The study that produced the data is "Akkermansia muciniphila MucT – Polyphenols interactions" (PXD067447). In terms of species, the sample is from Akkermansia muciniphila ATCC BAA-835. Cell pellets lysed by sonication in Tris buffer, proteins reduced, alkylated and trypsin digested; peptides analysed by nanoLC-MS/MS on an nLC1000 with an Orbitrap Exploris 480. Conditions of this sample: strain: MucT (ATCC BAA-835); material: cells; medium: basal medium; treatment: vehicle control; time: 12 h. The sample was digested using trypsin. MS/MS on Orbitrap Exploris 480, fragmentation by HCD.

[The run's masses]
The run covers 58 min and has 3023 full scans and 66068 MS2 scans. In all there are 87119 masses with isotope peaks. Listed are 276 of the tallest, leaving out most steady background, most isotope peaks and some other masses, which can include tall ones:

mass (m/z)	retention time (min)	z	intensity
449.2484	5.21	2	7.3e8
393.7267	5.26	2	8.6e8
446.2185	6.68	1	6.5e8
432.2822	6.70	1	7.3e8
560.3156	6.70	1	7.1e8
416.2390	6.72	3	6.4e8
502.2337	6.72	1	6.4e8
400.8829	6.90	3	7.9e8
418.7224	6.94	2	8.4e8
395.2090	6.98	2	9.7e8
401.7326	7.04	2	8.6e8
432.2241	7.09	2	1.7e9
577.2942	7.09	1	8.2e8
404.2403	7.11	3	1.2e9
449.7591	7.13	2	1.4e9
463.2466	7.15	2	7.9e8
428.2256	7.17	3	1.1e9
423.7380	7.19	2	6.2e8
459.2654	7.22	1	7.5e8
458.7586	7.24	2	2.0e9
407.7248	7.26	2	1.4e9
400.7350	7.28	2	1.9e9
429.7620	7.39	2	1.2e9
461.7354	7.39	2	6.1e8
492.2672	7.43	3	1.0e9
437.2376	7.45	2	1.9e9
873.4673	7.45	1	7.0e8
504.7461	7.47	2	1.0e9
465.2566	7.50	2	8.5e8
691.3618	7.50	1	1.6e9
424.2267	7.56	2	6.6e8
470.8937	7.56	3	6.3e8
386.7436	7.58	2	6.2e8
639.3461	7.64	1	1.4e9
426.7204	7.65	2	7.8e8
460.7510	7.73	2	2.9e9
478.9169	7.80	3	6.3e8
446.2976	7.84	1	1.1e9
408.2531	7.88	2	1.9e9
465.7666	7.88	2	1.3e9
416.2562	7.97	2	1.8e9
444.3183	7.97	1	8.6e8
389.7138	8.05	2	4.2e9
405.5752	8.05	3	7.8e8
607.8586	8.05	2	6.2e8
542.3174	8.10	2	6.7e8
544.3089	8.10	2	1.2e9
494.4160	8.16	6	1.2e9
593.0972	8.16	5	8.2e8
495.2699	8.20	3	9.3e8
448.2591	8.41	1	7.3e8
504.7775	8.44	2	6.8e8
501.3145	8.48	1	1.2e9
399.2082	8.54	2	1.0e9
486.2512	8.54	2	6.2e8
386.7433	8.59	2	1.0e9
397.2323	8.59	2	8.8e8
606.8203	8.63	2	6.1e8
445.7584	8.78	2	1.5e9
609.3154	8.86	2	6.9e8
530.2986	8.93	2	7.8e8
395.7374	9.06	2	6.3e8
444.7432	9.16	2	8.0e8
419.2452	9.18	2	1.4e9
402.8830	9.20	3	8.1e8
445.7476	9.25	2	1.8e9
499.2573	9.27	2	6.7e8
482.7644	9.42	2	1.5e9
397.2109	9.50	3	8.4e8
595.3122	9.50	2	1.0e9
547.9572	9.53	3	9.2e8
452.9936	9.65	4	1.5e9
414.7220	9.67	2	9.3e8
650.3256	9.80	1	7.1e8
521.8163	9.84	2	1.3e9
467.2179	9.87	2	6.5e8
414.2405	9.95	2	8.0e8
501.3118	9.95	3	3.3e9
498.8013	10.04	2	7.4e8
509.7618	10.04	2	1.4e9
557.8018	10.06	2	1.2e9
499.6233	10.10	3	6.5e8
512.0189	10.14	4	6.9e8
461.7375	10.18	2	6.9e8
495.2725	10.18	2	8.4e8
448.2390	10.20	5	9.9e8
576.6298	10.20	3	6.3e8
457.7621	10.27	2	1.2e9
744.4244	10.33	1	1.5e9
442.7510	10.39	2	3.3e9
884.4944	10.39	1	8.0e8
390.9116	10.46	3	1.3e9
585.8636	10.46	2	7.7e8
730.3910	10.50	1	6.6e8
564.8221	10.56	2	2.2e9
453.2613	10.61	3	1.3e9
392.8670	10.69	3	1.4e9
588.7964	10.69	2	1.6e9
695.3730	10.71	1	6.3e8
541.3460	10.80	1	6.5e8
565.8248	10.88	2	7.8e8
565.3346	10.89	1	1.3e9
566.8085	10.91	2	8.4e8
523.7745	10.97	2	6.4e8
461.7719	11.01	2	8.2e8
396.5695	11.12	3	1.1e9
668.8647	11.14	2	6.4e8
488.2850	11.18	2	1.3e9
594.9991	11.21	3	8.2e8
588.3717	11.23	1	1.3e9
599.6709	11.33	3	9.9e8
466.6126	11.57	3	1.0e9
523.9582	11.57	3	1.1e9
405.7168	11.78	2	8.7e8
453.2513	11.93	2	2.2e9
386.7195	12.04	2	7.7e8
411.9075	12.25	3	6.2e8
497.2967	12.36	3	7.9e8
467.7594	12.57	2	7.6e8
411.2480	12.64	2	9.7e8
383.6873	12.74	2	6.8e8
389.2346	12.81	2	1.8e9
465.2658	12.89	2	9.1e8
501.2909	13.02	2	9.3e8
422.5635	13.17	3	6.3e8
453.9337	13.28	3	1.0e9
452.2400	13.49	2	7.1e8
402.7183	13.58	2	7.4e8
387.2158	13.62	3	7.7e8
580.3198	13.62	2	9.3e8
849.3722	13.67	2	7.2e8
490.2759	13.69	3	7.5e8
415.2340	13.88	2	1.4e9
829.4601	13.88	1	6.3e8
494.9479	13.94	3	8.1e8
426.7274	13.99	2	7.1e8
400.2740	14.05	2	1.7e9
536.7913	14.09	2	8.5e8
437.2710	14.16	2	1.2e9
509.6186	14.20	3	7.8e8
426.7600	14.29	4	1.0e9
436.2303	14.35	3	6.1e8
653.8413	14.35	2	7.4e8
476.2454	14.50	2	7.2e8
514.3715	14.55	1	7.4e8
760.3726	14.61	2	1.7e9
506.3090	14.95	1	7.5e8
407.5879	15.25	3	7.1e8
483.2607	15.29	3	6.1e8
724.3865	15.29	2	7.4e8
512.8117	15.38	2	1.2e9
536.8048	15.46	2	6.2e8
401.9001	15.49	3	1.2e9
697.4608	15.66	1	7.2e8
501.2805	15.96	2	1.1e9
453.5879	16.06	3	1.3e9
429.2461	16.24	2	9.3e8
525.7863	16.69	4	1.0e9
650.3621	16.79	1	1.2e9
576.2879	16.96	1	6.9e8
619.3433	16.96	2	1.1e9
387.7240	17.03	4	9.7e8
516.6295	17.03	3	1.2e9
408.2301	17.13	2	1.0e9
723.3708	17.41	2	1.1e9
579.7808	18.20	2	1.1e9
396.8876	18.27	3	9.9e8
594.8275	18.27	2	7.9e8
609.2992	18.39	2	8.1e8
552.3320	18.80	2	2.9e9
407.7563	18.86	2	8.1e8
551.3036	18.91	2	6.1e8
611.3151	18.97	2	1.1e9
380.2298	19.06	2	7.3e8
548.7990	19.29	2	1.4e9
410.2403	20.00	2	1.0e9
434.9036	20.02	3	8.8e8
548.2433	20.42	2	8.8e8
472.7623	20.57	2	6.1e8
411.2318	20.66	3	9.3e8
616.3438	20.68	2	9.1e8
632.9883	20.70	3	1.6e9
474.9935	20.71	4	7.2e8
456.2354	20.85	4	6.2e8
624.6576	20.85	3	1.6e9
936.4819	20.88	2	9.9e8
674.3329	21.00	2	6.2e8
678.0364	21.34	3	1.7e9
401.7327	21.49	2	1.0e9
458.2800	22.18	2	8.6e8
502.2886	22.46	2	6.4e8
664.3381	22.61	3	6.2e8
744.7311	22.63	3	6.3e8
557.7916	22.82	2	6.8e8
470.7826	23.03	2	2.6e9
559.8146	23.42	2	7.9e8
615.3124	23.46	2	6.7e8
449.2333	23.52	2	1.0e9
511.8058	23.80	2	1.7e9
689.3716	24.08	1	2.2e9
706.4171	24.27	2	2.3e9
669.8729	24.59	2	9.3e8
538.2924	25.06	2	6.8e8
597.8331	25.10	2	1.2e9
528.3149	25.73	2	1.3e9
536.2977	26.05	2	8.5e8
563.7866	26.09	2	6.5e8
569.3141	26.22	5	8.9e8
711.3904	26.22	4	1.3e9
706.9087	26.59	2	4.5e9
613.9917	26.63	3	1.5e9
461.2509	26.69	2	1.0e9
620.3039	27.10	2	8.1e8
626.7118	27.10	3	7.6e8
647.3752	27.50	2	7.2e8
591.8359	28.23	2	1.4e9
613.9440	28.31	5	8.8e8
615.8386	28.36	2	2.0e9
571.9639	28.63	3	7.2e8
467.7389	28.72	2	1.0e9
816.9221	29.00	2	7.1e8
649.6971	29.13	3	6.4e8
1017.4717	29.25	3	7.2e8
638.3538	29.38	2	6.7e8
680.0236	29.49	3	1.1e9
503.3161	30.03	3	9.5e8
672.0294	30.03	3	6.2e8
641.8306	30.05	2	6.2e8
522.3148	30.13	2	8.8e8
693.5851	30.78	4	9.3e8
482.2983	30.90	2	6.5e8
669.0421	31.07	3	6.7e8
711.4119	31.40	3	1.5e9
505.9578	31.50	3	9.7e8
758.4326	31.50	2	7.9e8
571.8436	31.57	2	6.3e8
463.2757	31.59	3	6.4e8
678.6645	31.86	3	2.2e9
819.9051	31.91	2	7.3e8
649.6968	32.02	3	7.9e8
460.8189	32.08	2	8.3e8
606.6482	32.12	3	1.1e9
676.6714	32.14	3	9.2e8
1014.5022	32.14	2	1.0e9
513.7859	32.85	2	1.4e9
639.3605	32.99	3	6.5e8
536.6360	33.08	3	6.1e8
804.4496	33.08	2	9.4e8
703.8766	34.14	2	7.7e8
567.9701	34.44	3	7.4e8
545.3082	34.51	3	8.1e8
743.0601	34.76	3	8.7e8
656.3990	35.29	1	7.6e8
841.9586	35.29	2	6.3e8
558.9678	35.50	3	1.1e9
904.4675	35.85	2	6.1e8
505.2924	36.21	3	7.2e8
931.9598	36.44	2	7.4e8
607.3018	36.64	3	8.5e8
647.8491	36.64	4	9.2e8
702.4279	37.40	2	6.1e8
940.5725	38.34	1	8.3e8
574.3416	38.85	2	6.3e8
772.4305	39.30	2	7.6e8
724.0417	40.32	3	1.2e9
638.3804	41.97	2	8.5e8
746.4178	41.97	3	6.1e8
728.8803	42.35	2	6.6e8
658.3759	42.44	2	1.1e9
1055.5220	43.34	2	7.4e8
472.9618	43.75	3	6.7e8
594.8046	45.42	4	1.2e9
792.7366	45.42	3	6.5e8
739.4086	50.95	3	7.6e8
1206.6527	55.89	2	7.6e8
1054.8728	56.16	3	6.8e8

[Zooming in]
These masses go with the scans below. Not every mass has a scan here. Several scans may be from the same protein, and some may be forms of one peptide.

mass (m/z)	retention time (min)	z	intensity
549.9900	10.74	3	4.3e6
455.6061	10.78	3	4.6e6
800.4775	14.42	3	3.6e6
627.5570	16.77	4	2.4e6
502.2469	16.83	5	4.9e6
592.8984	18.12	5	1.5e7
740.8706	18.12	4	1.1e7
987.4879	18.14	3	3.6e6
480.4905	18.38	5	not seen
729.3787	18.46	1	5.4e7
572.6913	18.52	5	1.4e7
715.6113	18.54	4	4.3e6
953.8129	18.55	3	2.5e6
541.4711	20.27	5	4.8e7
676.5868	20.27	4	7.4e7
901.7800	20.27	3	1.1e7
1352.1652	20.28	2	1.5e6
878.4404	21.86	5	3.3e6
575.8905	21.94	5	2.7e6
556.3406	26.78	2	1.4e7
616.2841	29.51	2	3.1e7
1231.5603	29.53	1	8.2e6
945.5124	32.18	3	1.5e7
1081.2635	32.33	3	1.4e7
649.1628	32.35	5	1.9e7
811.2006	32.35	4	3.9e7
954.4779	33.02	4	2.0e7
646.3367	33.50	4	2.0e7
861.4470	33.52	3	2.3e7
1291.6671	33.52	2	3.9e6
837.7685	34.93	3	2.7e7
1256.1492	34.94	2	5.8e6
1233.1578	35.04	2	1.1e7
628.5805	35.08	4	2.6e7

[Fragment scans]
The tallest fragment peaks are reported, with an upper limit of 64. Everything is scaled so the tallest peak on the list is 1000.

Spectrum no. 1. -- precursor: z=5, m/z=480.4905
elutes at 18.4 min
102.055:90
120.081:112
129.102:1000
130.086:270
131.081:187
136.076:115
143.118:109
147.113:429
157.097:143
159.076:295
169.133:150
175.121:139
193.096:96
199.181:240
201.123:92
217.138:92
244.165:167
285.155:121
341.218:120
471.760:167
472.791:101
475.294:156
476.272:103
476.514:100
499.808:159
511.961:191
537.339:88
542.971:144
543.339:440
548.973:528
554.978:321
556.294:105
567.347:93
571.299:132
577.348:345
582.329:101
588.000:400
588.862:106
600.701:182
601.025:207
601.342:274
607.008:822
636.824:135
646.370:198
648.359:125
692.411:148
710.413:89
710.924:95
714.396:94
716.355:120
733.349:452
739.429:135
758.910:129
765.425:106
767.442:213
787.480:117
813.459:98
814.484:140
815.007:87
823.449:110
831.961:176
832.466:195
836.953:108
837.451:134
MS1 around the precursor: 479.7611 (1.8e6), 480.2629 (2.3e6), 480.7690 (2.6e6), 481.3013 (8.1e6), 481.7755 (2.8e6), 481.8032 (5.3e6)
Fragment matches: {"147.113": "y1 +K", "244.165": "y2 +P", "341.218": "y3 +P", "543.339": "y15+++", "600.701": "y17+++ +TA", "129.102": "y1-H2O", "130.086": "y1-NH3"}
Top hit: TTISPVTAPGKKPDRPAVKLPPK (confidence 60%)

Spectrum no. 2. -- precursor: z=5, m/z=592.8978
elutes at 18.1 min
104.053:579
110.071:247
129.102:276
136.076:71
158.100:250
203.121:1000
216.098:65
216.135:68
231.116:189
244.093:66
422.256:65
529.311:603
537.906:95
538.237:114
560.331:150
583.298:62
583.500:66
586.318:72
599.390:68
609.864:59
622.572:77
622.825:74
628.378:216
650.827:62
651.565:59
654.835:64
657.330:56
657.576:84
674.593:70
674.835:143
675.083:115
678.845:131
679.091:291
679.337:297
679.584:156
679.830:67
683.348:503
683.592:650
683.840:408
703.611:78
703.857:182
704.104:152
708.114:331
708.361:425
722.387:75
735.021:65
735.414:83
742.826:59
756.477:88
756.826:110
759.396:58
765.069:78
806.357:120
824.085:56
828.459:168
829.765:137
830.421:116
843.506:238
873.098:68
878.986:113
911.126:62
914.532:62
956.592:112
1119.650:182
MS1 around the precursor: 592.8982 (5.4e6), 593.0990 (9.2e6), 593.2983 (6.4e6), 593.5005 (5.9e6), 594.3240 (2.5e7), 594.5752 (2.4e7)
Fragment matches: {"529.311": "y4", "628.378": "y5 +V", "756.477": "y6 +K", "843.506": "y7 +S", "422.256": "y7++", "956.592": "y8 +L", "1119.650": "y9 +Y", "560.331": "y9++", "609.864": "y10++ +V", "735.414": "y12++ +NH", "828.459": "y13++ +W", "878.986": "y14++ +T", "586.318": "y14+++", "765.069": "y19+++", "829.765": "y21+++ +GH", "231.116": "b2 +MV", "129.102": "y1-H2O", "203.121": "a2", "216.098": "NE-CO internal", "216.135": "SK internal", "244.093": "NE internal", "104.053": "imm M", "110.071": "imm H", "136.076": "imm Y"}
Top hit: MVNEGHEVGNHTWNHVYLSKVPREK (confidence 99%)

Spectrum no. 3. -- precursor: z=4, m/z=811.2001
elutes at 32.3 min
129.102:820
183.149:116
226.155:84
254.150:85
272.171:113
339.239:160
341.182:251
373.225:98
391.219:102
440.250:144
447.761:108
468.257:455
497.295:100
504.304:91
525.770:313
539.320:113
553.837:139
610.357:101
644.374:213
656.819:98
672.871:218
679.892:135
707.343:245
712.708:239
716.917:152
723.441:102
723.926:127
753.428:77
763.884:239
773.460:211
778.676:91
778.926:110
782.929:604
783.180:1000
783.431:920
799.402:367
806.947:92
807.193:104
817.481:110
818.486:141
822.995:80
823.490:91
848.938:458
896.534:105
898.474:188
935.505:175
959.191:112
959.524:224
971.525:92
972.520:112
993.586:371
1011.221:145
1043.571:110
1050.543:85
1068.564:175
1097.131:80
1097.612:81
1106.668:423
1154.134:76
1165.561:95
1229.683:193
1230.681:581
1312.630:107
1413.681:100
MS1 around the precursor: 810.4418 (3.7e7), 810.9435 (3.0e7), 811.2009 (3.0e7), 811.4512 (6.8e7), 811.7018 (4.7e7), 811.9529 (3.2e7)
Fragment matches: {"272.171": "y2 +PR", "644.374": "y6", "391.219": "y7++ +H", "935.505": "y9 +GP", "468.257": "y9++", "1050.543": "y10 +D", "525.770": "y10++", "1165.561": "y11 +D", "1312.630": "y12 +F", "656.819": "y12++", "1413.681": "y13 +T", "707.343": "y13++", "763.884": "y14++ +L", "799.402": "y15++ +A", "848.938": "y16++ +V", "898.474": "y17++ +V", "1068.564": "y20++ +PDK", "712.708": "y20+++", "959.191": "y27+++", "1011.221": "y29+++ +GV", "1043.571": "y30+++ +P", "782.929": "y30++++", "504.304": "b10++", "1106.668": "b11 +V", "553.837": "b11++", "723.926": "b14++ +PDK", "773.460": "b15++ +V", "822.995": "b16++ +V", "1154.134": "b22++", "183.149": "a2", "806.947": "p-NH3++++", "254.150": "PGV internal", "341.182": "PDK internal", "440.250": "VPDK internal", "539.320": "PDKVV internal", "610.357": "PDKVVA internal", "783.180": "y30++++ iso1", "783.431": "y30++++ iso2", "807.193": "p-NH3++++ iso1", "823.490": "b16++ iso1", "959.524": "y27+++ iso1"}
Top hit: IPGVTVNRVAVPDKVVALTFDDGPHGTLTPR (confidence 99%)

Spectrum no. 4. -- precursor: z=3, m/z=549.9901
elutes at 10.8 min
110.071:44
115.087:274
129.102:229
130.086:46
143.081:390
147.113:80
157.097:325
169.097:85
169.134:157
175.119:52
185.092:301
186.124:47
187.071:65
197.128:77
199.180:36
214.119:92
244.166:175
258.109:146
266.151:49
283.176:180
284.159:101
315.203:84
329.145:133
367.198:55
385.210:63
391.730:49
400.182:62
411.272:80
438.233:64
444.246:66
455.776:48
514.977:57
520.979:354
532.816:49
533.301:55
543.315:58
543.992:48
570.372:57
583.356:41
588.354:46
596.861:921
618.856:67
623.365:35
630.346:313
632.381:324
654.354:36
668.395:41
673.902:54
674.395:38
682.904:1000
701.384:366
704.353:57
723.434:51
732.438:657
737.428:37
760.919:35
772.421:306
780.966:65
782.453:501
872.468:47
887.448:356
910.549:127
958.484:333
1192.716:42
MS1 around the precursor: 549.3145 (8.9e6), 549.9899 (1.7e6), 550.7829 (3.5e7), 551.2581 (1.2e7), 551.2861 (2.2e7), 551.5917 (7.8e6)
Fragment matches: {"147.113": "y1 +K", "570.372": "y5", "782.453": "y7 +PD", "391.730": "y7++", "910.549": "y8 +K", "455.776": "y8++", "1192.716": "y11 +PGK", "596.861": "y11++", "632.381": "y12++ +A", "682.904": "y13++ +T", "732.438": "y14++ +V", "780.966": "y15++ +P", "520.979": "y15+++", "185.092": "b2 +SP", "284.159": "b3 +V", "385.210": "b4 +T", "129.102": "y1-H2O", "130.086": "y1-NH3", "588.354": "y11-NH3++", "673.902": "y13-H2O++", "674.395": "y13-NH3++", "723.434": "y14-H2O++", "266.151": "b3-H2O", "367.198": "b4-H2O", "438.233": "b5-H2O", "157.097": "a2", "169.097": "AP internal", "169.134": "PV-CO internal", "186.124": "GK internal", "197.128": "PV internal", "283.176": "PGK internal", "411.272": "PGKK internal"}
Top hit: SPVTAPGKKPDRPAVK (confidence 99%)

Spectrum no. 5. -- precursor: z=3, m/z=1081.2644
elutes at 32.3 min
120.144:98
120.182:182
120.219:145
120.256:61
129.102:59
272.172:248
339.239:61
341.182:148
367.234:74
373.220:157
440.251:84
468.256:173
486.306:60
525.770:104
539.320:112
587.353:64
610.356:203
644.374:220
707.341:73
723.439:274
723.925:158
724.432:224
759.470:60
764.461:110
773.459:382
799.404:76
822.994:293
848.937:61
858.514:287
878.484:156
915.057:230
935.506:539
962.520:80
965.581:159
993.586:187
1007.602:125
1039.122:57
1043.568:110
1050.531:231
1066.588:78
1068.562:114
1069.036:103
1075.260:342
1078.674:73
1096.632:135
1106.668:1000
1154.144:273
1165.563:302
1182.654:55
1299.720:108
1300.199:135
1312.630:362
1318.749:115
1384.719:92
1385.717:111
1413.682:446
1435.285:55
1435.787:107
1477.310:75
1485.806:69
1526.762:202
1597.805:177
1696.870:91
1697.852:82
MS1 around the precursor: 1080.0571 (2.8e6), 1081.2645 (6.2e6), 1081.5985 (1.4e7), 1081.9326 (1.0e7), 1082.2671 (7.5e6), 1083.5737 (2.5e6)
Same neutral mass as scan 3, at another charge and at about the same time. The peaks in common include that scan's y11, y12, y13, y13++, y15++, y16++, y20++ and y30+++.
Fragment matches: {"272.172": "y2 +PR", "373.220": "y3 +T", "486.306": "y4 +L", "587.353": "y5 +T", "644.374": "y6 +G", "878.484": "y8 +PH", "935.506": "y9 +G", "468.256": "y9++", "1050.531": "y10 +D", "525.770": "y10++", "1165.563": "y11 +D", "1312.630": "y12 +F", "1413.682": "y13 +T", "707.341": "y13++", "1526.762": "y14 +L", "1597.805": "y15 +A", "799.404": "y15++", "1696.870": "y16 +V", "848.937": "y16++", "962.520": "y18++ +KV", "1068.562": "y20++ +PD", "1043.568": "y30+++", "367.234": "b4", "1007.602": "b10", "1106.668": "b11 +V", "1318.749": "b13 +PD", "723.925": "b14++ +K", "773.459": "b15++ +V", "822.994": "b16++ +V", "858.514": "b17++ +A", "915.057": "b18++ +L", "965.581": "b19++ +T", "1039.122": "b20++ +F", "1096.632": "b21++ +D", "1154.144": "b22++ +D", "1182.654": "b23++ +G", "1299.720": "b25++ +PH", "1435.285": "b28++ +GTL", "1485.806": "b29++ +T", "764.461": "b15-H2O++", "339.239": "a4", "1078.674": "a11", "1075.260": "p-H2O+++", "341.182": "PDK internal", "440.251": "VPDK internal", "539.320": "PDKVV internal", "610.356": "PDKVVA internal", "724.432": "b14++ iso1", "1435.787": "b28++ iso1"}
Top hit: IPGVTVNRVAVPDKVVALTFDDGPHGTLTPR (confidence 99%)

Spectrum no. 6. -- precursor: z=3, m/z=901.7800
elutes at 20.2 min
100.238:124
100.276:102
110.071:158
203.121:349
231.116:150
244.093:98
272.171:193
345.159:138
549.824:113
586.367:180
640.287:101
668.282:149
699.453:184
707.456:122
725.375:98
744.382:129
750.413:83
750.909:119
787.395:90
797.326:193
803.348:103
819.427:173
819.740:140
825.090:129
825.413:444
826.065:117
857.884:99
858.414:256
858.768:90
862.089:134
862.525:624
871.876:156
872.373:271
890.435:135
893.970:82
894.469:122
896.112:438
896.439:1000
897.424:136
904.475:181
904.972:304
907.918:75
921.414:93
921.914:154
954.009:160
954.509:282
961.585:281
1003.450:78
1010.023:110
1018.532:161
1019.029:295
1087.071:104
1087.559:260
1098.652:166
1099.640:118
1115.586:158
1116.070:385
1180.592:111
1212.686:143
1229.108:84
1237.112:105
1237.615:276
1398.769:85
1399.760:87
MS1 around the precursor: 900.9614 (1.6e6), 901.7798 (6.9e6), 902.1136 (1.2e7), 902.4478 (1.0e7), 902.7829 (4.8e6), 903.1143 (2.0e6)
Relative to scan 2, the neutral mass is about 257.13 Da lighter. Shared peaks include that scan's b2. Shifted by that mass, divided by the ion's charge: scan 2's y4 to 272.171 (y2 here), y7 to 586.367 (y5 here), y8 to 699.453 (y6 here), y9 to 862.525 (y7 here), y14++ to 750.413 (y12++ here).
Fragment matches: {"272.171": "y2 +PR", "586.367": "y5 +SKV", "699.453": "y6 +L", "862.525": "y7 +Y", "961.585": "y8 +V", "1098.652": "y9 +H", "549.824": "y9++", "1212.686": "y10 +N", "1398.769": "y11 +W", "750.413": "y12++ +T", "904.475": "y15++ +GNH", "954.009": "y16++ +V", "1018.532": "y17++ +E", "1087.071": "y18++ +H", "1237.112": "y21++ +NEG", "231.116": "b2 +MV", "345.159": "b3 +N", "668.282": "b6 +EGH", "797.326": "b7 +E", "803.348": "b14++", "871.876": "b15++ +H", "921.414": "b16++ +V", "1010.023": "y17-NH3++", "203.121": "a2", "640.287": "a6", "896.112": "p-NH3+++", "244.093": "NE internal", "110.071": "imm H", "750.909": "y12++ iso1", "872.373": "b15++ iso1", "896.439": "p-NH3+++ iso1", "904.972": "y15++ iso1", "921.914": "b16++ iso1", "954.509": "y16++ iso1", "1019.029": "y17++ iso1", "1237.615": "y21++ iso1"}
Top hit: MVNEGHEVGNHTWNHVYLSKVPR (confidence 99%)

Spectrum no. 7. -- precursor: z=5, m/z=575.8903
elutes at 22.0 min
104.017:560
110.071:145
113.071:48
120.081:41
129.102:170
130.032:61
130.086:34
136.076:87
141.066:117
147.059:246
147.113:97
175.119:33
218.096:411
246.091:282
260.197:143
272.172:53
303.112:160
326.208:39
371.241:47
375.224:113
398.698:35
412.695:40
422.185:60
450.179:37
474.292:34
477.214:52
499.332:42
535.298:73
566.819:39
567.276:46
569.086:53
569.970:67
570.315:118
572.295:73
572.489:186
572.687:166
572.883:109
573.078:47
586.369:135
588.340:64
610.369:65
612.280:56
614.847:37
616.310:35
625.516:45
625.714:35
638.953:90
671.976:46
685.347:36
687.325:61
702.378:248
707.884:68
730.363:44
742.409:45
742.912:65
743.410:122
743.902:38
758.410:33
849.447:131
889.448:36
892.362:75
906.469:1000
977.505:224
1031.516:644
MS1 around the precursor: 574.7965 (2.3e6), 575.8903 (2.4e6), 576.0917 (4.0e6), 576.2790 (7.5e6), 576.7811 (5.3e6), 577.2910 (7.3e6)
Fragment matches: {"175.119": "y1 +R", "272.172": "y2 +P", "371.241": "y3 +V", "499.332": "y4 +K", "586.369": "y5 +S", "614.847": "y10++", "707.884": "y11++ +W", "758.410": "y12++ +T", "687.325": "b6", "412.695": "b7++ +H", "477.214": "b8++ +E", "612.280": "b11++ +VGN", "638.953": "b16+++", "671.976": "b17+++ +V", "572.489": "p-NH3^5", "110.071": "imm H", "136.076": "imm Y", "572.687": "p-NH3^5 iso1", "572.883": "p-NH3^5 iso2", "573.078": "p-NH3^5 iso3"}
Top hit: RMVNEGHEVGNHTWNH[Oxidation]VYLSKVPR (confidence 60%); alternatively RMVNEGHEVGNHTW[Oxidation]NHVYLSKVPR (confidence 35%)
Same sequence; the site is what is uncertain.

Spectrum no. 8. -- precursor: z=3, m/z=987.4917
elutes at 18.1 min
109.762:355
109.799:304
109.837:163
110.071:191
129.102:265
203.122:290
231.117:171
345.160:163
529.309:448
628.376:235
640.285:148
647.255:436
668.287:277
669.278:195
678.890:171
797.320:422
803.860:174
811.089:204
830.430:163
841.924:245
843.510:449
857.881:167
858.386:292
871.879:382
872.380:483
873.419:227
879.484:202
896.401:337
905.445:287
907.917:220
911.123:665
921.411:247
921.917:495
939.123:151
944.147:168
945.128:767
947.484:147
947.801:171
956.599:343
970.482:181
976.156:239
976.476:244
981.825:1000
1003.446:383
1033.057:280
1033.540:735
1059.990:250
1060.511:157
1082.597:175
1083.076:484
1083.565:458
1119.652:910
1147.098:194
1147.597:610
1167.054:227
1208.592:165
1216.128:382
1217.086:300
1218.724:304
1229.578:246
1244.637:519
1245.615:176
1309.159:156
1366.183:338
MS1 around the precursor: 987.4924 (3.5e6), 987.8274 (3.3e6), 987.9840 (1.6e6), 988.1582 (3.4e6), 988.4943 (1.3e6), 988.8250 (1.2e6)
The same neutral mass as scan 2, in a different charge state and at about the same time. The peaks in common include scan 2's b2, y4, y5, y7, y8 and y9.
Fragment matches: {"529.309": "y4", "628.376": "y5 +V", "843.510": "y7 +SK", "956.599": "y8 +L", "1119.652": "y9 +Y", "1218.724": "y10 +V", "1033.057": "y17++", "1147.098": "y19++ +EV", "231.117": "b2 +MV", "345.160": "b3 +N", "668.287": "b6 +EGH", "797.320": "b7 +E", "896.401": "b8 +V", "871.879": "b15++", "921.411": "b16++ +V", "1167.054": "b20++", "129.102": "y1-H2O", "203.122": "a2", "640.285": "a6", "981.825": "p-NH3+++", "110.071": "imm H", "872.380": "b15++ iso1", "921.917": "b16++ iso1"}
Top hit: MVNEGHEVGNHTWNHVYLSKVPREK (confidence 90%)

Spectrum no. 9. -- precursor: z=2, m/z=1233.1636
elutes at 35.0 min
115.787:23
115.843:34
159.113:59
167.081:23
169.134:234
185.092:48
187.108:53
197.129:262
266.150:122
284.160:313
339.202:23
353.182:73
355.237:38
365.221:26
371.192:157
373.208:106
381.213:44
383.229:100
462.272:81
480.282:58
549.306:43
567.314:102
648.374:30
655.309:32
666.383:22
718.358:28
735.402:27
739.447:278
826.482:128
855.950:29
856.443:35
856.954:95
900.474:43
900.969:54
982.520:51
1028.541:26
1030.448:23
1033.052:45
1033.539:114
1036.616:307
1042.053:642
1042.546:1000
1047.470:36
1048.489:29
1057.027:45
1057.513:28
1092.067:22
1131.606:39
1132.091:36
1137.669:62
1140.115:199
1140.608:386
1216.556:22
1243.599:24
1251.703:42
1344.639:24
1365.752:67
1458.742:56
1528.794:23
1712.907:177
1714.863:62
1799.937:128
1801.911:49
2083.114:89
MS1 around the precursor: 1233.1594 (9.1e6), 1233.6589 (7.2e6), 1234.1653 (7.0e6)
Fragment matches: {"373.208": "y4", "739.447": "y7 +PRI", "826.482": "y8 +S", "1036.616": "y10 +PL", "1137.669": "y11 +T", "1251.703": "y12 +N", "1365.752": "y13 +N", "1712.907": "y16 +PSY", "856.954": "y16++", "1799.937": "y17 +S", "900.474": "y17++", "1042.053": "y20++ +PSV", "1140.115": "y22++ +PV", "187.108": "b2 +SV", "284.160": "b3 +P", "383.229": "b4 +V", "480.282": "b5 +P", "567.314": "b6 +S", "666.383": "b7 +V", "1033.052": "y20-H2O++", "1033.539": "y20-NH3++", "266.150": "b3-H2O", "365.221": "b4-H2O", "462.272": "b5-H2O", "549.306": "b6-H2O", "648.374": "b7-H2O", "735.402": "b8-H2O", "159.113": "a2", "355.237": "a4", "167.081": "PS-H2O internal", "169.134": "VP-CO internal", "185.092": "PS internal", "197.129": "VP internal", "371.192": "PSVS internal", "381.213": "PVPS internal", "900.969": "y17++ iso1", "1042.546": "y20++ iso1", "1140.608": "y22++ iso1"}
Top hit: SVPVPSVSPSYNNTPLSPRIPGVT (confidence 99%)

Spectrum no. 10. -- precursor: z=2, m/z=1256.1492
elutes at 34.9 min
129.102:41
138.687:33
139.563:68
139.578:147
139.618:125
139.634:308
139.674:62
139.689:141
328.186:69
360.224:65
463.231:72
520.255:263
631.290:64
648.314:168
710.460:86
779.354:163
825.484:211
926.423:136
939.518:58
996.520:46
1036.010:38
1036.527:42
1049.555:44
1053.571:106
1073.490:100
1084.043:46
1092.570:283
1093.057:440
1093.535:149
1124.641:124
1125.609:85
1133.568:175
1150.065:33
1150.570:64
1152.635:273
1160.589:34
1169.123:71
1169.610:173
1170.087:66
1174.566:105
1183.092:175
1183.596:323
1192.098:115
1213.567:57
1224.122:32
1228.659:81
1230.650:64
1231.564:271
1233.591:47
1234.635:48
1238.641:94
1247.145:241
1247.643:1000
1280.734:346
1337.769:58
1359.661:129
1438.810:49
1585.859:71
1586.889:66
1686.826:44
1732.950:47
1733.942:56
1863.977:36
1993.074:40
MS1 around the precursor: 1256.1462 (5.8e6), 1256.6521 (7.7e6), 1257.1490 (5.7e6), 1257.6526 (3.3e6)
Fragment matches: {"360.224": "y3 +NVK", "463.231": "y4 +C", "520.255": "y5 +G", "648.314": "y6 +Q", "779.354": "y7 +M", "926.423": "y8 +F", "1073.490": "y9 +F", "1231.564": "y11 +GT", "1359.661": "y12 +K", "1686.826": "y15 +NNV", "1036.010": "y18++ +LRD", "1092.570": "y19++ +I", "1150.065": "y20++ +D", "328.186": "b3 +VLD", "710.460": "b6 +ILR", "825.484": "b7 +D", "939.518": "b8 +N", "1053.571": "b9 +N", "1152.635": "b10 +V", "1280.734": "b11 +K", "1337.769": "b12 +G", "1438.810": "b13 +T", "1585.859": "b14 +F", "1732.950": "b15 +F", "1863.977": "b16 +M", "996.520": "b17++ +Q", "1133.568": "b20++ +GCN", "1183.092": "b21++ +V", "129.102": "y1-H2O", "631.290": "y6-NH3", "1213.567": "y11-H2O", "1084.043": "y19-NH3++", "1036.527": "b9-NH3", "1174.566": "b21-NH3++", "1124.641": "a10", "1247.145": "p-H2O++", "1247.643": "p-NH3++", "1150.570": "y20++ iso1", "1183.596": "b21++ iso1", "1733.942": "b15 iso1"}
Top hit: VLDILRDNNVKGTFFMQGCNVK (confidence 99%)

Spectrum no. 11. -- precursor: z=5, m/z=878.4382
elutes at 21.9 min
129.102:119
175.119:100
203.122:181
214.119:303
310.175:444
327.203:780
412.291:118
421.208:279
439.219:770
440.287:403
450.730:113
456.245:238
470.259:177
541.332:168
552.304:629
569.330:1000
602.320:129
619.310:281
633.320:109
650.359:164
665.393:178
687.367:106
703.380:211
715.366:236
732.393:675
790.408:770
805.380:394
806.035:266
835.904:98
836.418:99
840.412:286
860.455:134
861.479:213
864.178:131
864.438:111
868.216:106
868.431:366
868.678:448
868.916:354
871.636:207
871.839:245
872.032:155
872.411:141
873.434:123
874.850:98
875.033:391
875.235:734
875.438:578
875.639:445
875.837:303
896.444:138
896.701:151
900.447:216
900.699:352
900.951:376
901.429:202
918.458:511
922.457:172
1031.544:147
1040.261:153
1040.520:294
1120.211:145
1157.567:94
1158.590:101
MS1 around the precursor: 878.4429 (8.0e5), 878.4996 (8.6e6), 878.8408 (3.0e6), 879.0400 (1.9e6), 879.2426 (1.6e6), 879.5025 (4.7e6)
Fragment matches: {"175.119": "y1 +R", "602.320": "y5", "703.380": "y6 +T", "790.408": "y7 +S", "918.458": "y8 +Q", "1031.544": "y9 +L", "1157.567": "b30+++", "900.447": "y8-H2O", "901.429": "y8-NH3", "450.730": "y8-H2O++", "203.122": "a2", "874.850": "p-H2O^5", "875.033": "p-NH3^5", "875.235": "p-NH3^5 iso1", "875.438": "p-NH3^5 iso2", "875.639": "p-NH3^5 iso3"}
Top hit: MVNEGHEVGNHTWNHVYLSKVPREKAESQLQSTNEAIR (confidence 60%)

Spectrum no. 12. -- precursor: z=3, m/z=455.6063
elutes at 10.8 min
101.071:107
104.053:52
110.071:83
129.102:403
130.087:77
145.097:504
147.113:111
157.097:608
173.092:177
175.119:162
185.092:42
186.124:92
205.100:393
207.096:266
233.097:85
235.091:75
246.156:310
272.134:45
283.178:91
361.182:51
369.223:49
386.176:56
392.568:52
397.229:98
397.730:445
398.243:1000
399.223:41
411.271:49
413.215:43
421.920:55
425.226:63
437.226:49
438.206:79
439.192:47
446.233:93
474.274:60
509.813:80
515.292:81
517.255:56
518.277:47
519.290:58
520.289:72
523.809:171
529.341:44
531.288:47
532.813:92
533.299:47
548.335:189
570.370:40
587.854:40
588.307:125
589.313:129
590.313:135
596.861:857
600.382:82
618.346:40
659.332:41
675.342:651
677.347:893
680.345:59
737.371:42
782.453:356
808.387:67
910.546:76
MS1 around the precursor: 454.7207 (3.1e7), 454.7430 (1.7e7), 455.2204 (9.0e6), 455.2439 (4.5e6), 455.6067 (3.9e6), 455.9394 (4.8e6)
Relative to scan 4, this peptide measures about 283.15 Da lighter. Recurring here: scan 4's y1, y5, y7, y8 and y11++.
Fragment matches: {"147.113": "y1 +K", "570.370": "y5", "782.453": "y7 +PD", "910.546": "y8 +K", "548.335": "y10++ +GK", "596.861": "y11++ +P", "398.243": "y11+++", "421.920": "y12+++ +A", "173.092": "b2 +TA", "129.102": "y1-H2O", "130.087": "y1-NH3", "587.854": "y11-H2O++", "283.178": "b6-H2O++", "145.097": "a2", "411.271": "PGKK internal"}
Top hit: TAPGKKPDRPAVK (confidence 99%)

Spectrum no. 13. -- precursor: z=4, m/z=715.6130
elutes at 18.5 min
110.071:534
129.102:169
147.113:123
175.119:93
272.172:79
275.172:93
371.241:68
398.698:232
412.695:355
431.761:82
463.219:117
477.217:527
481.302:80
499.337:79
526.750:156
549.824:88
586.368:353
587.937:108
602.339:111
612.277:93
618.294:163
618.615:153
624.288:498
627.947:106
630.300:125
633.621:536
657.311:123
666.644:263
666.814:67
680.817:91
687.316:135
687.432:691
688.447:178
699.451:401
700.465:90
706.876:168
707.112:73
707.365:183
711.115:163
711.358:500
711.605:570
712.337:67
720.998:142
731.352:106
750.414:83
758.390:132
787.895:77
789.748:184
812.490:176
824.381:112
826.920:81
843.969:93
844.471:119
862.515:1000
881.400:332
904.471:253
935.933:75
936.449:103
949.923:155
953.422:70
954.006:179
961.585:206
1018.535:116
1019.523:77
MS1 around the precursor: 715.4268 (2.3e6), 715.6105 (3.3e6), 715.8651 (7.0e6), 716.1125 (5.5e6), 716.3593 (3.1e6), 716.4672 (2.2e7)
Against scan 6, this peptide measures about 156.10 Da heavier. Shared peaks include scan 6's y6, y7, y8, y9++, y12++, y15++, y16++ and y17++. Moved by the same mass, divided by the ion's charge: scan 6's b6 to 824.381 (b7 here), b7 to 953.422 (b8 here), b14++ to 881.400 (b15++ here), b15++ to 949.923 (b16++ here).
Fragment matches: {"175.119": "y1 +R", "272.172": "y2 +P", "371.241": "y3 +V", "499.337": "y4 +K", "586.368": "y5 +S", "699.451": "y6 +L", "862.515": "y7 +Y", "431.761": "y7++", "961.585": "y8 +V", "549.824": "y9++ +H", "750.414": "y12++ +TWN", "904.471": "y15++ +GNH", "954.006": "y16++ +V", "1018.535": "y17++ +E", "630.300": "b5", "824.381": "b7 +GH", "412.695": "b7++", "953.422": "b8 +E", "477.217": "b8++", "526.750": "b9++ +V", "612.277": "b11++ +GN", "680.817": "b12++ +H", "881.400": "b15++ +TWN", "587.937": "b15+++", "949.923": "b16++ +H", "633.621": "b16+++", "666.644": "b17+++ +V", "720.998": "b18+++ +Y", "711.115": "p-H2O++++", "711.358": "p-NH3++++", "110.071": "imm H", "711.605": "p-NH3++++ iso1"}
Top hit: RMVNEGHEVGNHTWNHVYLSKVPR (confidence 99%)

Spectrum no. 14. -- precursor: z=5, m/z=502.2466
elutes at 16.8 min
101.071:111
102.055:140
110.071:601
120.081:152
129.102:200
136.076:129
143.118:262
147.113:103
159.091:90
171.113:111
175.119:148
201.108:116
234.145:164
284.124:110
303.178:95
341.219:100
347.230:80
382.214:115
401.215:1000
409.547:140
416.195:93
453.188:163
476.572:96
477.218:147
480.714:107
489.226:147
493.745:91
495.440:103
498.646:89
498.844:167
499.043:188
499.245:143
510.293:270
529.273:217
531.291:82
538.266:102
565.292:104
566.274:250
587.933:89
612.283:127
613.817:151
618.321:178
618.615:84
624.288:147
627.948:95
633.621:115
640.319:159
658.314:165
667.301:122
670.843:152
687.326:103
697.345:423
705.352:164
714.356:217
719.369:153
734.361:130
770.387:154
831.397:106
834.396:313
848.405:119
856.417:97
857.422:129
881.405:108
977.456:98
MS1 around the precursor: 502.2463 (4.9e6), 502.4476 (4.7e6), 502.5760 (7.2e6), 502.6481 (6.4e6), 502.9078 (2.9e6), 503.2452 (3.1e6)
Relative to scan 13, this peptide measures about 352.23 Da lighter. The peaks in common include scan 13's b8++, b11++, b15++, b15+++ and b16+++. Moved by the same mass: scan 13's y4 to 147.113 (y1 here), y5 to 234.145 (y2 here), y6 to 347.230 (y3 here), y7 to 510.293 (y4 here).
Fragment matches: {"147.113": "y1 +K", "234.145": "y2 +S", "347.230": "y3 +L", "510.293": "y4 +Y", "687.326": "b6", "477.218": "b8++ +HE", "612.283": "b11++ +VGN", "881.405": "b15++", "587.933": "b15+++", "633.621": "b16+++ +H", "129.102": "y1-H2O", "565.292": "y9-H2O++", "498.646": "p-H2O^5", "498.844": "p-NH3^5", "102.055": "imm E", "110.071": "imm H", "136.076": "imm Y", "159.091": "imm W", "499.043": "p-NH3^5 iso1", "499.245": "p-NH3^5 iso2"}
Top hit: RMVNEGHEVGNHTWNHVYLSK (confidence 90%)

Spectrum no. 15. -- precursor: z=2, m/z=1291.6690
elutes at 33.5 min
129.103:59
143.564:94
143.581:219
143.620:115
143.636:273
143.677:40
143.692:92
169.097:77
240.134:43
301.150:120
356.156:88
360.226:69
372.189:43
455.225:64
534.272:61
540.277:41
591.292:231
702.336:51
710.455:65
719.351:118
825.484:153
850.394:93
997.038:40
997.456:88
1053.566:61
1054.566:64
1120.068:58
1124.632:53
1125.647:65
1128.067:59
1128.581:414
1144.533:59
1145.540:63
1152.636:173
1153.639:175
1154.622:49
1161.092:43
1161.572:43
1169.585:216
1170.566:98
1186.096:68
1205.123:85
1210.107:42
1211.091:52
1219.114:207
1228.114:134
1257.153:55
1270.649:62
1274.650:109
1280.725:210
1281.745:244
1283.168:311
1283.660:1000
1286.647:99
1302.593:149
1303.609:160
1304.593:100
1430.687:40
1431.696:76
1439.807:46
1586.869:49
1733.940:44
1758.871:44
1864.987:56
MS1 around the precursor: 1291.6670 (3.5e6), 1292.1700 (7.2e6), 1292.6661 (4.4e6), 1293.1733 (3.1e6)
Compared with scan 10, the neutral mass is about 71.04 Da heavier. Recurring here: that scan's b6, b7, b9, b10, b11 and y3. Shifted by that mass: scan 10's y4 to 534.272, y5 to 591.292, y6 to 719.351, y7 to 850.394, y8 to 997.456.
Fragment matches: {"360.226": "y3 +NVK", "534.272": "y4 +C[Propionamide]", "591.292": "y5 +G", "719.351": "y6 +Q", "850.394": "y7 +M", "997.456": "y8 +F", "1144.533": "y9 +F", "1302.593": "y11 +GT", "1430.687": "y12 +K", "1128.067": "y19++", "710.455": "b6", "825.484": "b7 +D", "1053.566": "b9 +NN", "1152.636": "b10 +V", "1280.725": "b11 +K", "129.103": "y1-H2O", "702.336": "y6-NH3", "1210.107": "b21-NH3++", "1283.168": "p-NH3++", "1054.566": "b9 iso1", "1145.540": "y9 iso1", "1153.639": "b10 iso1"}
Top hit: VLDILRDNNVKGTFFMQGC[Propionamide]NVK (confidence 90%)

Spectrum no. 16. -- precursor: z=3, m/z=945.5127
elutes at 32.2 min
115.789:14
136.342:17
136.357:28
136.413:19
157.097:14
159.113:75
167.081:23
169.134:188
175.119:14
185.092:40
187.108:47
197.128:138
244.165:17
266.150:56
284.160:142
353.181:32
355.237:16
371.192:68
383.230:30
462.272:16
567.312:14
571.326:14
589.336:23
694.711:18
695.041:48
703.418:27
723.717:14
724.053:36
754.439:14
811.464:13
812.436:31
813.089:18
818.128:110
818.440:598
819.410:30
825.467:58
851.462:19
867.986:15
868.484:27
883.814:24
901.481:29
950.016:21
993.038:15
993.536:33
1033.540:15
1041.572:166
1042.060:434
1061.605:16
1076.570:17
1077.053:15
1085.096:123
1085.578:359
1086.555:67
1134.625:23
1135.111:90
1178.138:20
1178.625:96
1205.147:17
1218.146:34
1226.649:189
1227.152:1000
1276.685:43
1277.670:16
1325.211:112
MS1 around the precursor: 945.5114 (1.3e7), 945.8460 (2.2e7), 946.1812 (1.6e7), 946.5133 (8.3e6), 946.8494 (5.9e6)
Compared with scan 9, this peptide measures about 369.20 Da heavier. The peaks in common include that scan's b2, b3, b4 and b6. Shifted by that mass, divided by the ion's charge: scan 9's y16++ to 1041.572 (y19++ here), y20++ to 1226.649 (y23++ here).
Fragment matches: {"175.119": "y1 +R", "703.418": "y13++", "867.986": "y16++ +NNT", "993.038": "y18++ +SY", "1041.572": "y19++ +P", "1134.625": "y21++ +VS", "1178.138": "y22++ +S", "1226.649": "y23++ +P", "187.108": "b2 +SV", "284.160": "b3 +P", "383.230": "b4 +V", "567.312": "b6 +PS", "571.326": "y5-NH3", "589.336": "y11-H2O++", "1076.570": "y20-NH3++", "1218.146": "y23-NH3++", "266.150": "b3-H2O", "462.272": "b5-H2O", "159.113": "a2", "355.237": "a4", "868.484": "y16++ iso1", "993.536": "y18++ iso1"}
Top hit: SVPVPSVSPSYNNTPLSPRIPGVTVNR (confidence 90%)

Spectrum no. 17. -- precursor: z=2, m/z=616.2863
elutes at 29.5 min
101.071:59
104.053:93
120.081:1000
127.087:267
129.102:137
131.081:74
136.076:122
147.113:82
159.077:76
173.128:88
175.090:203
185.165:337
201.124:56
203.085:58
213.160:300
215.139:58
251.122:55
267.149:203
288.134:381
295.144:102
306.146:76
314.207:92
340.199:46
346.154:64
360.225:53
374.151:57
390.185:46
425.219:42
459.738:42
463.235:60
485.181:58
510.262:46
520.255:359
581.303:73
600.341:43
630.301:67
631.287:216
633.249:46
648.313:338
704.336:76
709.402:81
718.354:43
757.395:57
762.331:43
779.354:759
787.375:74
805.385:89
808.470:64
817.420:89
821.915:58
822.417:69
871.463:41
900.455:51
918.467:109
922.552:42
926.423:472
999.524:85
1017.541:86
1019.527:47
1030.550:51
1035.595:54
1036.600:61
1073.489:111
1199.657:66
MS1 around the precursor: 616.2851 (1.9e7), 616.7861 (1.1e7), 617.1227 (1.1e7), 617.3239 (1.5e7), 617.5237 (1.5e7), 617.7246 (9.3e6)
Compared with scan 10, the neutral mass is about 1279.73 Da lighter. Shared peaks include scan 10's y3, y4, y5, y6, y7, y8 and y9.
Fragment matches: {"147.113": "y1 +K", "360.225": "y3 +NV", "463.235": "y4 +C", "520.255": "y5 +G", "648.313": "y6 +Q", "779.354": "y7 +M", "390.185": "y7++", "926.423": "y8 +F", "1073.489": "y9 +F", "159.077": "b2 +GT", "306.146": "b3 +F", "129.102": "y1-H2O", "631.287": "y6-NH3", "762.331": "y7-NH3", "288.134": "b3-H2O", "131.081": "a2", "267.149": "FF-CO internal", "295.144": "FF internal", "374.151": "GCNV internal", "101.071": "imm Q", "104.053": "imm M", "120.081": "imm F"}
Top hit: GTFFMQGCNVK (confidence 99%)
Probable second peptide in the scan: AMEDAQYNLVKFTSAR, charge 3, m/z 615.31; its peaks: b2 203.085, y5 581.303, y6 709.402, y7 808.470, y9 1035.595

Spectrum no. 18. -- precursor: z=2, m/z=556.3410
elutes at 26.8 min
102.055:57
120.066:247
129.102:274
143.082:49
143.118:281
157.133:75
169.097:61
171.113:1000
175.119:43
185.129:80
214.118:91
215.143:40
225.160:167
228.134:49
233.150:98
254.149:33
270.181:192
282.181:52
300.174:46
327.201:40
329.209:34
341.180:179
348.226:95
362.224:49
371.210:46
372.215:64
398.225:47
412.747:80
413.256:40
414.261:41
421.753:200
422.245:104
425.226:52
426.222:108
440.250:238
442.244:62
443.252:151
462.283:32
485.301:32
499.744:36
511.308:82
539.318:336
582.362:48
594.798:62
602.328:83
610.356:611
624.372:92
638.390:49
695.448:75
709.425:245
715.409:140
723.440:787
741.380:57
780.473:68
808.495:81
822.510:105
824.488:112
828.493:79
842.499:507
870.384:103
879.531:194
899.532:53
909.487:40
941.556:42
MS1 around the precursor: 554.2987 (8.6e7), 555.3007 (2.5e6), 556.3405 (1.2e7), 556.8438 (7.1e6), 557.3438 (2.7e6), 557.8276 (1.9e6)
Fragment matches: {"120.066": "y1 +T", "233.150": "y2 +L", "842.499": "y8", "421.753": "y8++", "171.113": "b2 +VA", "270.181": "b3 +V", "610.356": "b6 +PDK", "709.425": "b7 +V", "808.495": "b8 +V", "879.531": "b9 +A", "102.055": "y1-H2O", "824.488": "y8-H2O", "412.747": "y8-H2O++", "462.283": "y9-H2O++", "143.118": "a2", "582.362": "a6", "157.133": "AL-CO internal", "185.129": "AL internal", "341.180": "PDK internal", "440.250": "VPDK internal", "539.318": "PDKVV internal"}
Top hit: VAVPDKVVALT (confidence 99%)

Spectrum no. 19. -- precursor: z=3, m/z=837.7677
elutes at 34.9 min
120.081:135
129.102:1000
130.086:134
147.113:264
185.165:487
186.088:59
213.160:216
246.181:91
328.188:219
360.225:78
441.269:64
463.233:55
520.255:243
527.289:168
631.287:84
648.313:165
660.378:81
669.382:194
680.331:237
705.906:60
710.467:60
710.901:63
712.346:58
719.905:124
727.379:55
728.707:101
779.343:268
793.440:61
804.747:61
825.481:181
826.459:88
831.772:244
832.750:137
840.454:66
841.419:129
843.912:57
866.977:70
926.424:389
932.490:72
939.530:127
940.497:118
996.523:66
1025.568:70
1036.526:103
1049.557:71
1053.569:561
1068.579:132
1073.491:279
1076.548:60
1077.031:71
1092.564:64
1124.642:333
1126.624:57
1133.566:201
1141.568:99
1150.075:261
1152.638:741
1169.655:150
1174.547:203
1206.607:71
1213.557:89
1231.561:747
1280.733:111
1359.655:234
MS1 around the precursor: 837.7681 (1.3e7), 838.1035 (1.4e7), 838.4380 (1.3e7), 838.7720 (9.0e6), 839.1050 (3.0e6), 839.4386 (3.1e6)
Same neutral mass as scan 10, at another charge and at about the same time. Shared peaks include scan 10's y5, y6, y8, y9, y11, y12, y19++ and y20++.
Fragment matches: {"147.113": "y1 +K", "246.181": "y2 +V", "360.225": "y3 +N", "463.233": "y4 +C", "520.255": "y5 +G", "648.313": "y6 +Q", "926.424": "y8 +FM", "1073.491": "y9 +F", "1174.547": "y10 +T", "1231.561": "y11 +G", "1359.655": "y12 +K", "680.331": "y12++", "843.912": "y15++ +NNV", "1092.564": "y19++", "728.707": "y19+++", "1150.075": "y20++ +D", "1206.607": "y21++ +L", "804.747": "y21+++", "213.160": "b2 +VL", "328.188": "b3 +D", "441.269": "b4 +I", "825.481": "b7 +LRD", "939.530": "b8 +N", "1053.569": "b9 +N", "527.289": "b9++", "1152.638": "b10 +V", "1280.733": "b11 +K", "669.382": "b12++ +G", "719.905": "b13++ +T", "793.440": "b14++ +F", "866.977": "b15++ +F", "932.490": "b16++ +M", "996.523": "b17++ +Q", "1076.548": "b19++ +GC", "1133.566": "b20++ +N", "129.102": "y1-H2O", "130.086": "y1-NH3", "631.287": "y6-NH3", "1213.557": "y11-H2O", "660.378": "b12-H2O++", "710.901": "b13-H2O++", "185.165": "a2", "1025.568": "a9", "1124.642": "a10", "186.088": "QG internal", "120.081": "imm F"}
Top hit: VLDILRDNNVKGTFFMQGCNVK (confidence 99%)

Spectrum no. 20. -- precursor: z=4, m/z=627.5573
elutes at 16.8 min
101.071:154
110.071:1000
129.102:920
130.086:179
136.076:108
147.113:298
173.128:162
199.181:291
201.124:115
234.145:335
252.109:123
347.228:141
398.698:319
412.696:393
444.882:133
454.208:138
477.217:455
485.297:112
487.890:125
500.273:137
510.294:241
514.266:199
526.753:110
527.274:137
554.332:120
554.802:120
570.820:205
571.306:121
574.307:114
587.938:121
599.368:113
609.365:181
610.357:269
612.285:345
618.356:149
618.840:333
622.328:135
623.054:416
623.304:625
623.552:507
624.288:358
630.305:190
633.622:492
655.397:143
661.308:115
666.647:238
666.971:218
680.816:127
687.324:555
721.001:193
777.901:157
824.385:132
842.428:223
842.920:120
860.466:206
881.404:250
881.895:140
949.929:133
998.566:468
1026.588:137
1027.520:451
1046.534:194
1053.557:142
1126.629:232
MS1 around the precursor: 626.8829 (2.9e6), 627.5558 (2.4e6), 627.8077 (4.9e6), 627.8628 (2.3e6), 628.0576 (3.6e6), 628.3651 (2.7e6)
The same neutral mass as scan 14, in a different charge state and at about the same time. Recurring here: scan 14's b11++, b15++, b15+++, b16+++, y1, y2, y3 and y4.
Fragment matches: {"147.113": "y1 +K", "234.145": "y2 +S", "347.228": "y3 +L", "510.294": "y4 +Y", "609.365": "y5 +V", "860.466": "y7 +NH", "1046.534": "y8 +W", "574.307": "y9++ +T", "777.901": "y13++", "842.428": "y14++ +E", "630.305": "b5", "687.324": "b6 +G", "824.385": "b7 +H", "412.696": "b7++", "477.217": "b8++ +E", "526.753": "b9++ +V", "612.285": "b11++ +GN", "680.816": "b12++ +H", "454.208": "b12+++", "487.890": "b13+++ +T", "881.404": "b15++ +WN", "587.938": "b15+++", "949.929": "b16++ +H", "633.622": "b16+++", "666.647": "b17+++ +V", "721.001": "b18+++ +Y", "129.102": "y1-H2O", "130.086": "y1-NH3", "623.054": "p-H2O++++", "623.304": "p-NH3++++", "173.128": "LS-CO internal", "201.124": "LS internal", "252.109": "NH internal", "110.071": "imm H", "136.076": "imm Y", "623.552": "p-NH3++++ iso1"}
Top hit: RMVNEGHEVGNHTWNHVYLSK (confidence 99%)

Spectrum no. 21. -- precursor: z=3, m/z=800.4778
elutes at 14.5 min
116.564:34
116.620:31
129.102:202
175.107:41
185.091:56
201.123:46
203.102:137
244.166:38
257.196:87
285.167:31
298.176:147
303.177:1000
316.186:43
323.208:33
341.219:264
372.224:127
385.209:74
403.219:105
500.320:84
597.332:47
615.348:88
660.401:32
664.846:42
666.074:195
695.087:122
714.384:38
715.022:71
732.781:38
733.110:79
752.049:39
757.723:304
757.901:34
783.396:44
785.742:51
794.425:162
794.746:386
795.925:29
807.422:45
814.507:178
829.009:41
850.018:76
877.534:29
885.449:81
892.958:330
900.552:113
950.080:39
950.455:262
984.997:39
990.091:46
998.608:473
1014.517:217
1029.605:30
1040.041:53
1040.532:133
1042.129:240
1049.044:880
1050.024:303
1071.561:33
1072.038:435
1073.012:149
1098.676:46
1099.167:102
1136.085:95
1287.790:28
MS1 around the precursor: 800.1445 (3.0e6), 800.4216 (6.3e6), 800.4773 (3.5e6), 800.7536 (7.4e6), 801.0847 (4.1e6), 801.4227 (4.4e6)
Fragment matches: {"244.166": "y2 +PK", "341.219": "y3 +P", "814.507": "y15++", "850.018": "y16++ +A", "900.552": "y17++ +T", "950.080": "y18++ +V", "998.608": "y19++ +P", "1042.129": "y20++ +S", "695.087": "y20+++", "1098.676": "y21++ +I", "732.781": "y21+++", "203.102": "b2 +TT", "316.186": "b3 +I", "403.219": "b4 +S", "1029.605": "b20++", "129.102": "y1-H2O", "323.208": "y3-H2O", "990.091": "y19-NH3++", "185.091": "b2-H2O", "298.176": "b3-H2O", "385.209": "b4-H2O", "175.107": "a2", "733.110": "y21+++ iso1"}
Top hit: TTISPVTAPGKKPDRPAVKLPPK isolated at M+1 (confidence 90%)

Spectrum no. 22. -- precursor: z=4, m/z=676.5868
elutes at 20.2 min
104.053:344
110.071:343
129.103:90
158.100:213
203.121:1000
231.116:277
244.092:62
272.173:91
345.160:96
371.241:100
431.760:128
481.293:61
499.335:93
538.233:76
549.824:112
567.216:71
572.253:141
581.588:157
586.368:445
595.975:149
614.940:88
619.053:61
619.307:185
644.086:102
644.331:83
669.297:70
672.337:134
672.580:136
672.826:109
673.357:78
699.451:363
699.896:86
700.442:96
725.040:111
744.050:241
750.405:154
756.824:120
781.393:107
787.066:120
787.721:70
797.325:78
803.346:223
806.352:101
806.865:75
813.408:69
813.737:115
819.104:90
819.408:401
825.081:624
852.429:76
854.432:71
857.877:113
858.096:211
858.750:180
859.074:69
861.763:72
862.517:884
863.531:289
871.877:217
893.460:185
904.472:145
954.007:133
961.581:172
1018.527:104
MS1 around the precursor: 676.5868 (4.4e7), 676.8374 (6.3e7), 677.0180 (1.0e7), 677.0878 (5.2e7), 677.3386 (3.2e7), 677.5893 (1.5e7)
The same neutral mass as scan 6, in a different charge state and at about the same time. The peaks in common include scan 6's y6, y7, y8, y9++, y12++, y15++, y16++ and y17++.
Fragment matches: {"272.173": "y2 +PR", "371.241": "y3 +V", "499.335": "y4 +K", "586.368": "y5 +S", "699.451": "y6 +L", "862.517": "y7 +Y", "431.760": "y7++", "961.581": "y8 +V", "481.293": "y8++", "549.824": "y9++ +H", "750.405": "y12++ +TWN", "904.472": "y15++ +GNH", "954.007": "y16++ +V", "1018.527": "y17++ +E", "725.040": "y18+++ +H", "744.050": "y19+++ +G", "787.066": "y20+++ +E", "825.081": "y21+++ +N", "858.096": "y22+++ +V", "231.116": "b2 +MV", "345.160": "b3 +N", "797.325": "b7", "803.346": "b14++", "871.877": "b15++ +H", "581.588": "b15+++", "203.121": "a2", "244.092": "NE internal", "104.053": "imm M", "110.071": "imm H"}
Top hit: MVNEGHEVGNHTWNHVYLSKVPR (confidence 99%)

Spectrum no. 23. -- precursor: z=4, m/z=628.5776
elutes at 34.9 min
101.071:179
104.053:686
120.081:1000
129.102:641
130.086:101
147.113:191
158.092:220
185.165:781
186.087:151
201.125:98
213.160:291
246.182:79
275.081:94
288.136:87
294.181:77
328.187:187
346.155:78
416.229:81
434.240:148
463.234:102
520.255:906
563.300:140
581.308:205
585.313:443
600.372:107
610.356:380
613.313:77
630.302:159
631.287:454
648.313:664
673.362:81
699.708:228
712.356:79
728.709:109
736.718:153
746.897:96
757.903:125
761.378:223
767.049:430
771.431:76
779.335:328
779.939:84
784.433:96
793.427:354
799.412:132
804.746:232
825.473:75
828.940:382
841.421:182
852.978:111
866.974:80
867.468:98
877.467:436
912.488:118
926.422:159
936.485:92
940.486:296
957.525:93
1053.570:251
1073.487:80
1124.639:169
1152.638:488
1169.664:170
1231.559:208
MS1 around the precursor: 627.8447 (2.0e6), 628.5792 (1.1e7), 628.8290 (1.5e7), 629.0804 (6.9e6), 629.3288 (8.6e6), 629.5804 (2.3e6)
The same neutral mass as scan 19, in a different charge state and at about the same time. Recurring here: that scan's y4, y5, y6, y8, y9, y11, y19+++ and y21+++.
Fragment matches: {"147.113": "y1 +K", "246.182": "y2 +V", "463.234": "y4 +CN", "520.255": "y5 +G", "648.313": "y6 +Q", "926.422": "y8 +FM", "1073.487": "y9 +F", "1231.559": "y11 +GT", "728.709": "y19+++", "767.049": "y20+++ +D", "804.746": "y21+++ +L", "213.160": "b2 +VL", "328.187": "b3 +D", "1053.570": "b9", "1152.638": "b10 +V", "866.974": "b15++", "129.102": "y1-H2O", "130.086": "y1-NH3", "631.287": "y6-NH3", "784.433": "b14-H2O++", "185.165": "a2", "1124.639": "a10", "158.092": "QG-CO internal", "186.087": "QG internal", "275.081": "GCN internal", "434.240": "KGTF internal", "101.071": "imm Q", "104.053": "imm M", "120.081": "imm F", "867.468": "b15++ iso1"}
Top hit: VLDILRDNNVKGTFFMQGCNVK (confidence 99%)

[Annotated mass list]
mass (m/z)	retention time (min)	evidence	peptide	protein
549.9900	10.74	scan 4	SPVTAPGKKPDRPAVK	Polysaccharide deacetylase (B2UL49)
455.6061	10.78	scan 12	TAPGKKPDRPAVK	Polysaccharide deacetylase (B2UL49)
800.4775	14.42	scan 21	TTISPVTAPGKKPDRPAVKLPPK isolated at M+1	Polysaccharide deacetylase (B2UL49)
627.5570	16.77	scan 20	RMVNEGHEVGNHTWNHVYLSK	Polysaccharide deacetylase (B2UL49)
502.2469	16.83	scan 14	RMVNEGHEVGNHTWNHVYLSK	Polysaccharide deacetylase (B2UL49)
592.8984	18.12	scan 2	MVNEGHEVGNHTWNHVYLSKVPREK	Polysaccharide deacetylase (B2UL49)
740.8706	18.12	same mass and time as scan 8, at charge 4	MVNEGHEVGNHTWNHVYLSKVPREK	Polysaccharide deacetylase (B2UL49)
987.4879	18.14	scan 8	MVNEGHEVGNHTWNHVYLSKVPREK	Polysaccharide deacetylase (B2UL49)
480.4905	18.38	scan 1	TTISPVTAPGKKPDRPAVKLPPK (uncertain)	Polysaccharide deacetylase (B2UL49), if the peptide is right
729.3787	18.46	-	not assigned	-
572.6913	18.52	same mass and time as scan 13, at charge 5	RMVNEGHEVGNHTWNHVYLSKVPR	Polysaccharide deacetylase (B2UL49)
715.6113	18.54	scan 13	RMVNEGHEVGNHTWNHVYLSKVPR	Polysaccharide deacetylase (B2UL49)
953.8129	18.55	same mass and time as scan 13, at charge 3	RMVNEGHEVGNHTWNHVYLSKVPR	Polysaccharide deacetylase (B2UL49)
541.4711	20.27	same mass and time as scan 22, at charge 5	MVNEGHEVGNHTWNHVYLSKVPR	Polysaccharide deacetylase (B2UL49)
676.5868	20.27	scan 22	MVNEGHEVGNHTWNHVYLSKVPR	Polysaccharide deacetylase (B2UL49)
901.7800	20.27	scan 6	MVNEGHEVGNHTWNHVYLSKVPR	Polysaccharide deacetylase (B2UL49)
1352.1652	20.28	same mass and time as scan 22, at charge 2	MVNEGHEVGNHTWNHVYLSKVPR	Polysaccharide deacetylase (B2UL49)
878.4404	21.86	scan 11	MVNEGHEVGNHTWNHVYLSKVPREKAESQLQSTNEAIR (uncertain)	Polysaccharide deacetylase (B2UL49), if the peptide is right
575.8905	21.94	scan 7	RMVNEGHEVGNHTWNH[Oxidation]VYLSKVPR (site uncertain)	Polysaccharide deacetylase (B2UL49)
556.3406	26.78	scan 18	VAVPDKVVALT	Polysaccharide deacetylase (B2UL49)
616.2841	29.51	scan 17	GTFFMQGCNVK	Polysaccharide deacetylase (B2UL49)
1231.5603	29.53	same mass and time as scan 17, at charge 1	GTFFMQGCNVK	Polysaccharide deacetylase (B2UL49)
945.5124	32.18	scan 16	SVPVPSVSPSYNNTPLSPRIPGVTVNR	Polysaccharide deacetylase (B2UL49)
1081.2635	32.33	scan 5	IPGVTVNRVAVPDKVVALTFDDGPHGTLTPR	Polysaccharide deacetylase (B2UL49)
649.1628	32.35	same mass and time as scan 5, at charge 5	IPGVTVNRVAVPDKVVALTFDDGPHGTLTPR	Polysaccharide deacetylase (B2UL49)
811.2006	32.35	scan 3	IPGVTVNRVAVPDKVVALTFDDGPHGTLTPR	Polysaccharide deacetylase (B2UL49)
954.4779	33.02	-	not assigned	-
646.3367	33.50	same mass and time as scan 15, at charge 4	VLDILRDNNVKGTFFMQGC[Propionamide]NVK	Polysaccharide deacetylase (B2UL49)
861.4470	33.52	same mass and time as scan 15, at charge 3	VLDILRDNNVKGTFFMQGC[Propionamide]NVK	Polysaccharide deacetylase (B2UL49)
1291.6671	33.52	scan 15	VLDILRDNNVKGTFFMQGC[Propionamide]NVK	Polysaccharide deacetylase (B2UL49)
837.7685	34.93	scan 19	VLDILRDNNVKGTFFMQGCNVK	Polysaccharide deacetylase (B2UL49)
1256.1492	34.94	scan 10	VLDILRDNNVKGTFFMQGCNVK	Polysaccharide deacetylase (B2UL49)
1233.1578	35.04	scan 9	SVPVPSVSPSYNNTPLSPRIPGVT	Polysaccharide deacetylase (B2UL49)
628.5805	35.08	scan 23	VLDILRDNNVKGTFFMQGCNVK	Polysaccharide deacetylase (B2UL49)

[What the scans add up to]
- Scans 2, 3, 4, 5, 6, 7, 8, 9, 10, 12, 13, 14, 15, 16, 17, 18, 19, 20, 21, 22 and 23: 13 peptides of Polysaccharide deacetylase (Amuc_1500, B2UL49). These scans cover residues 34-128 and 136-161 of its 320 residues. Scans 1 and 11 may belong here too.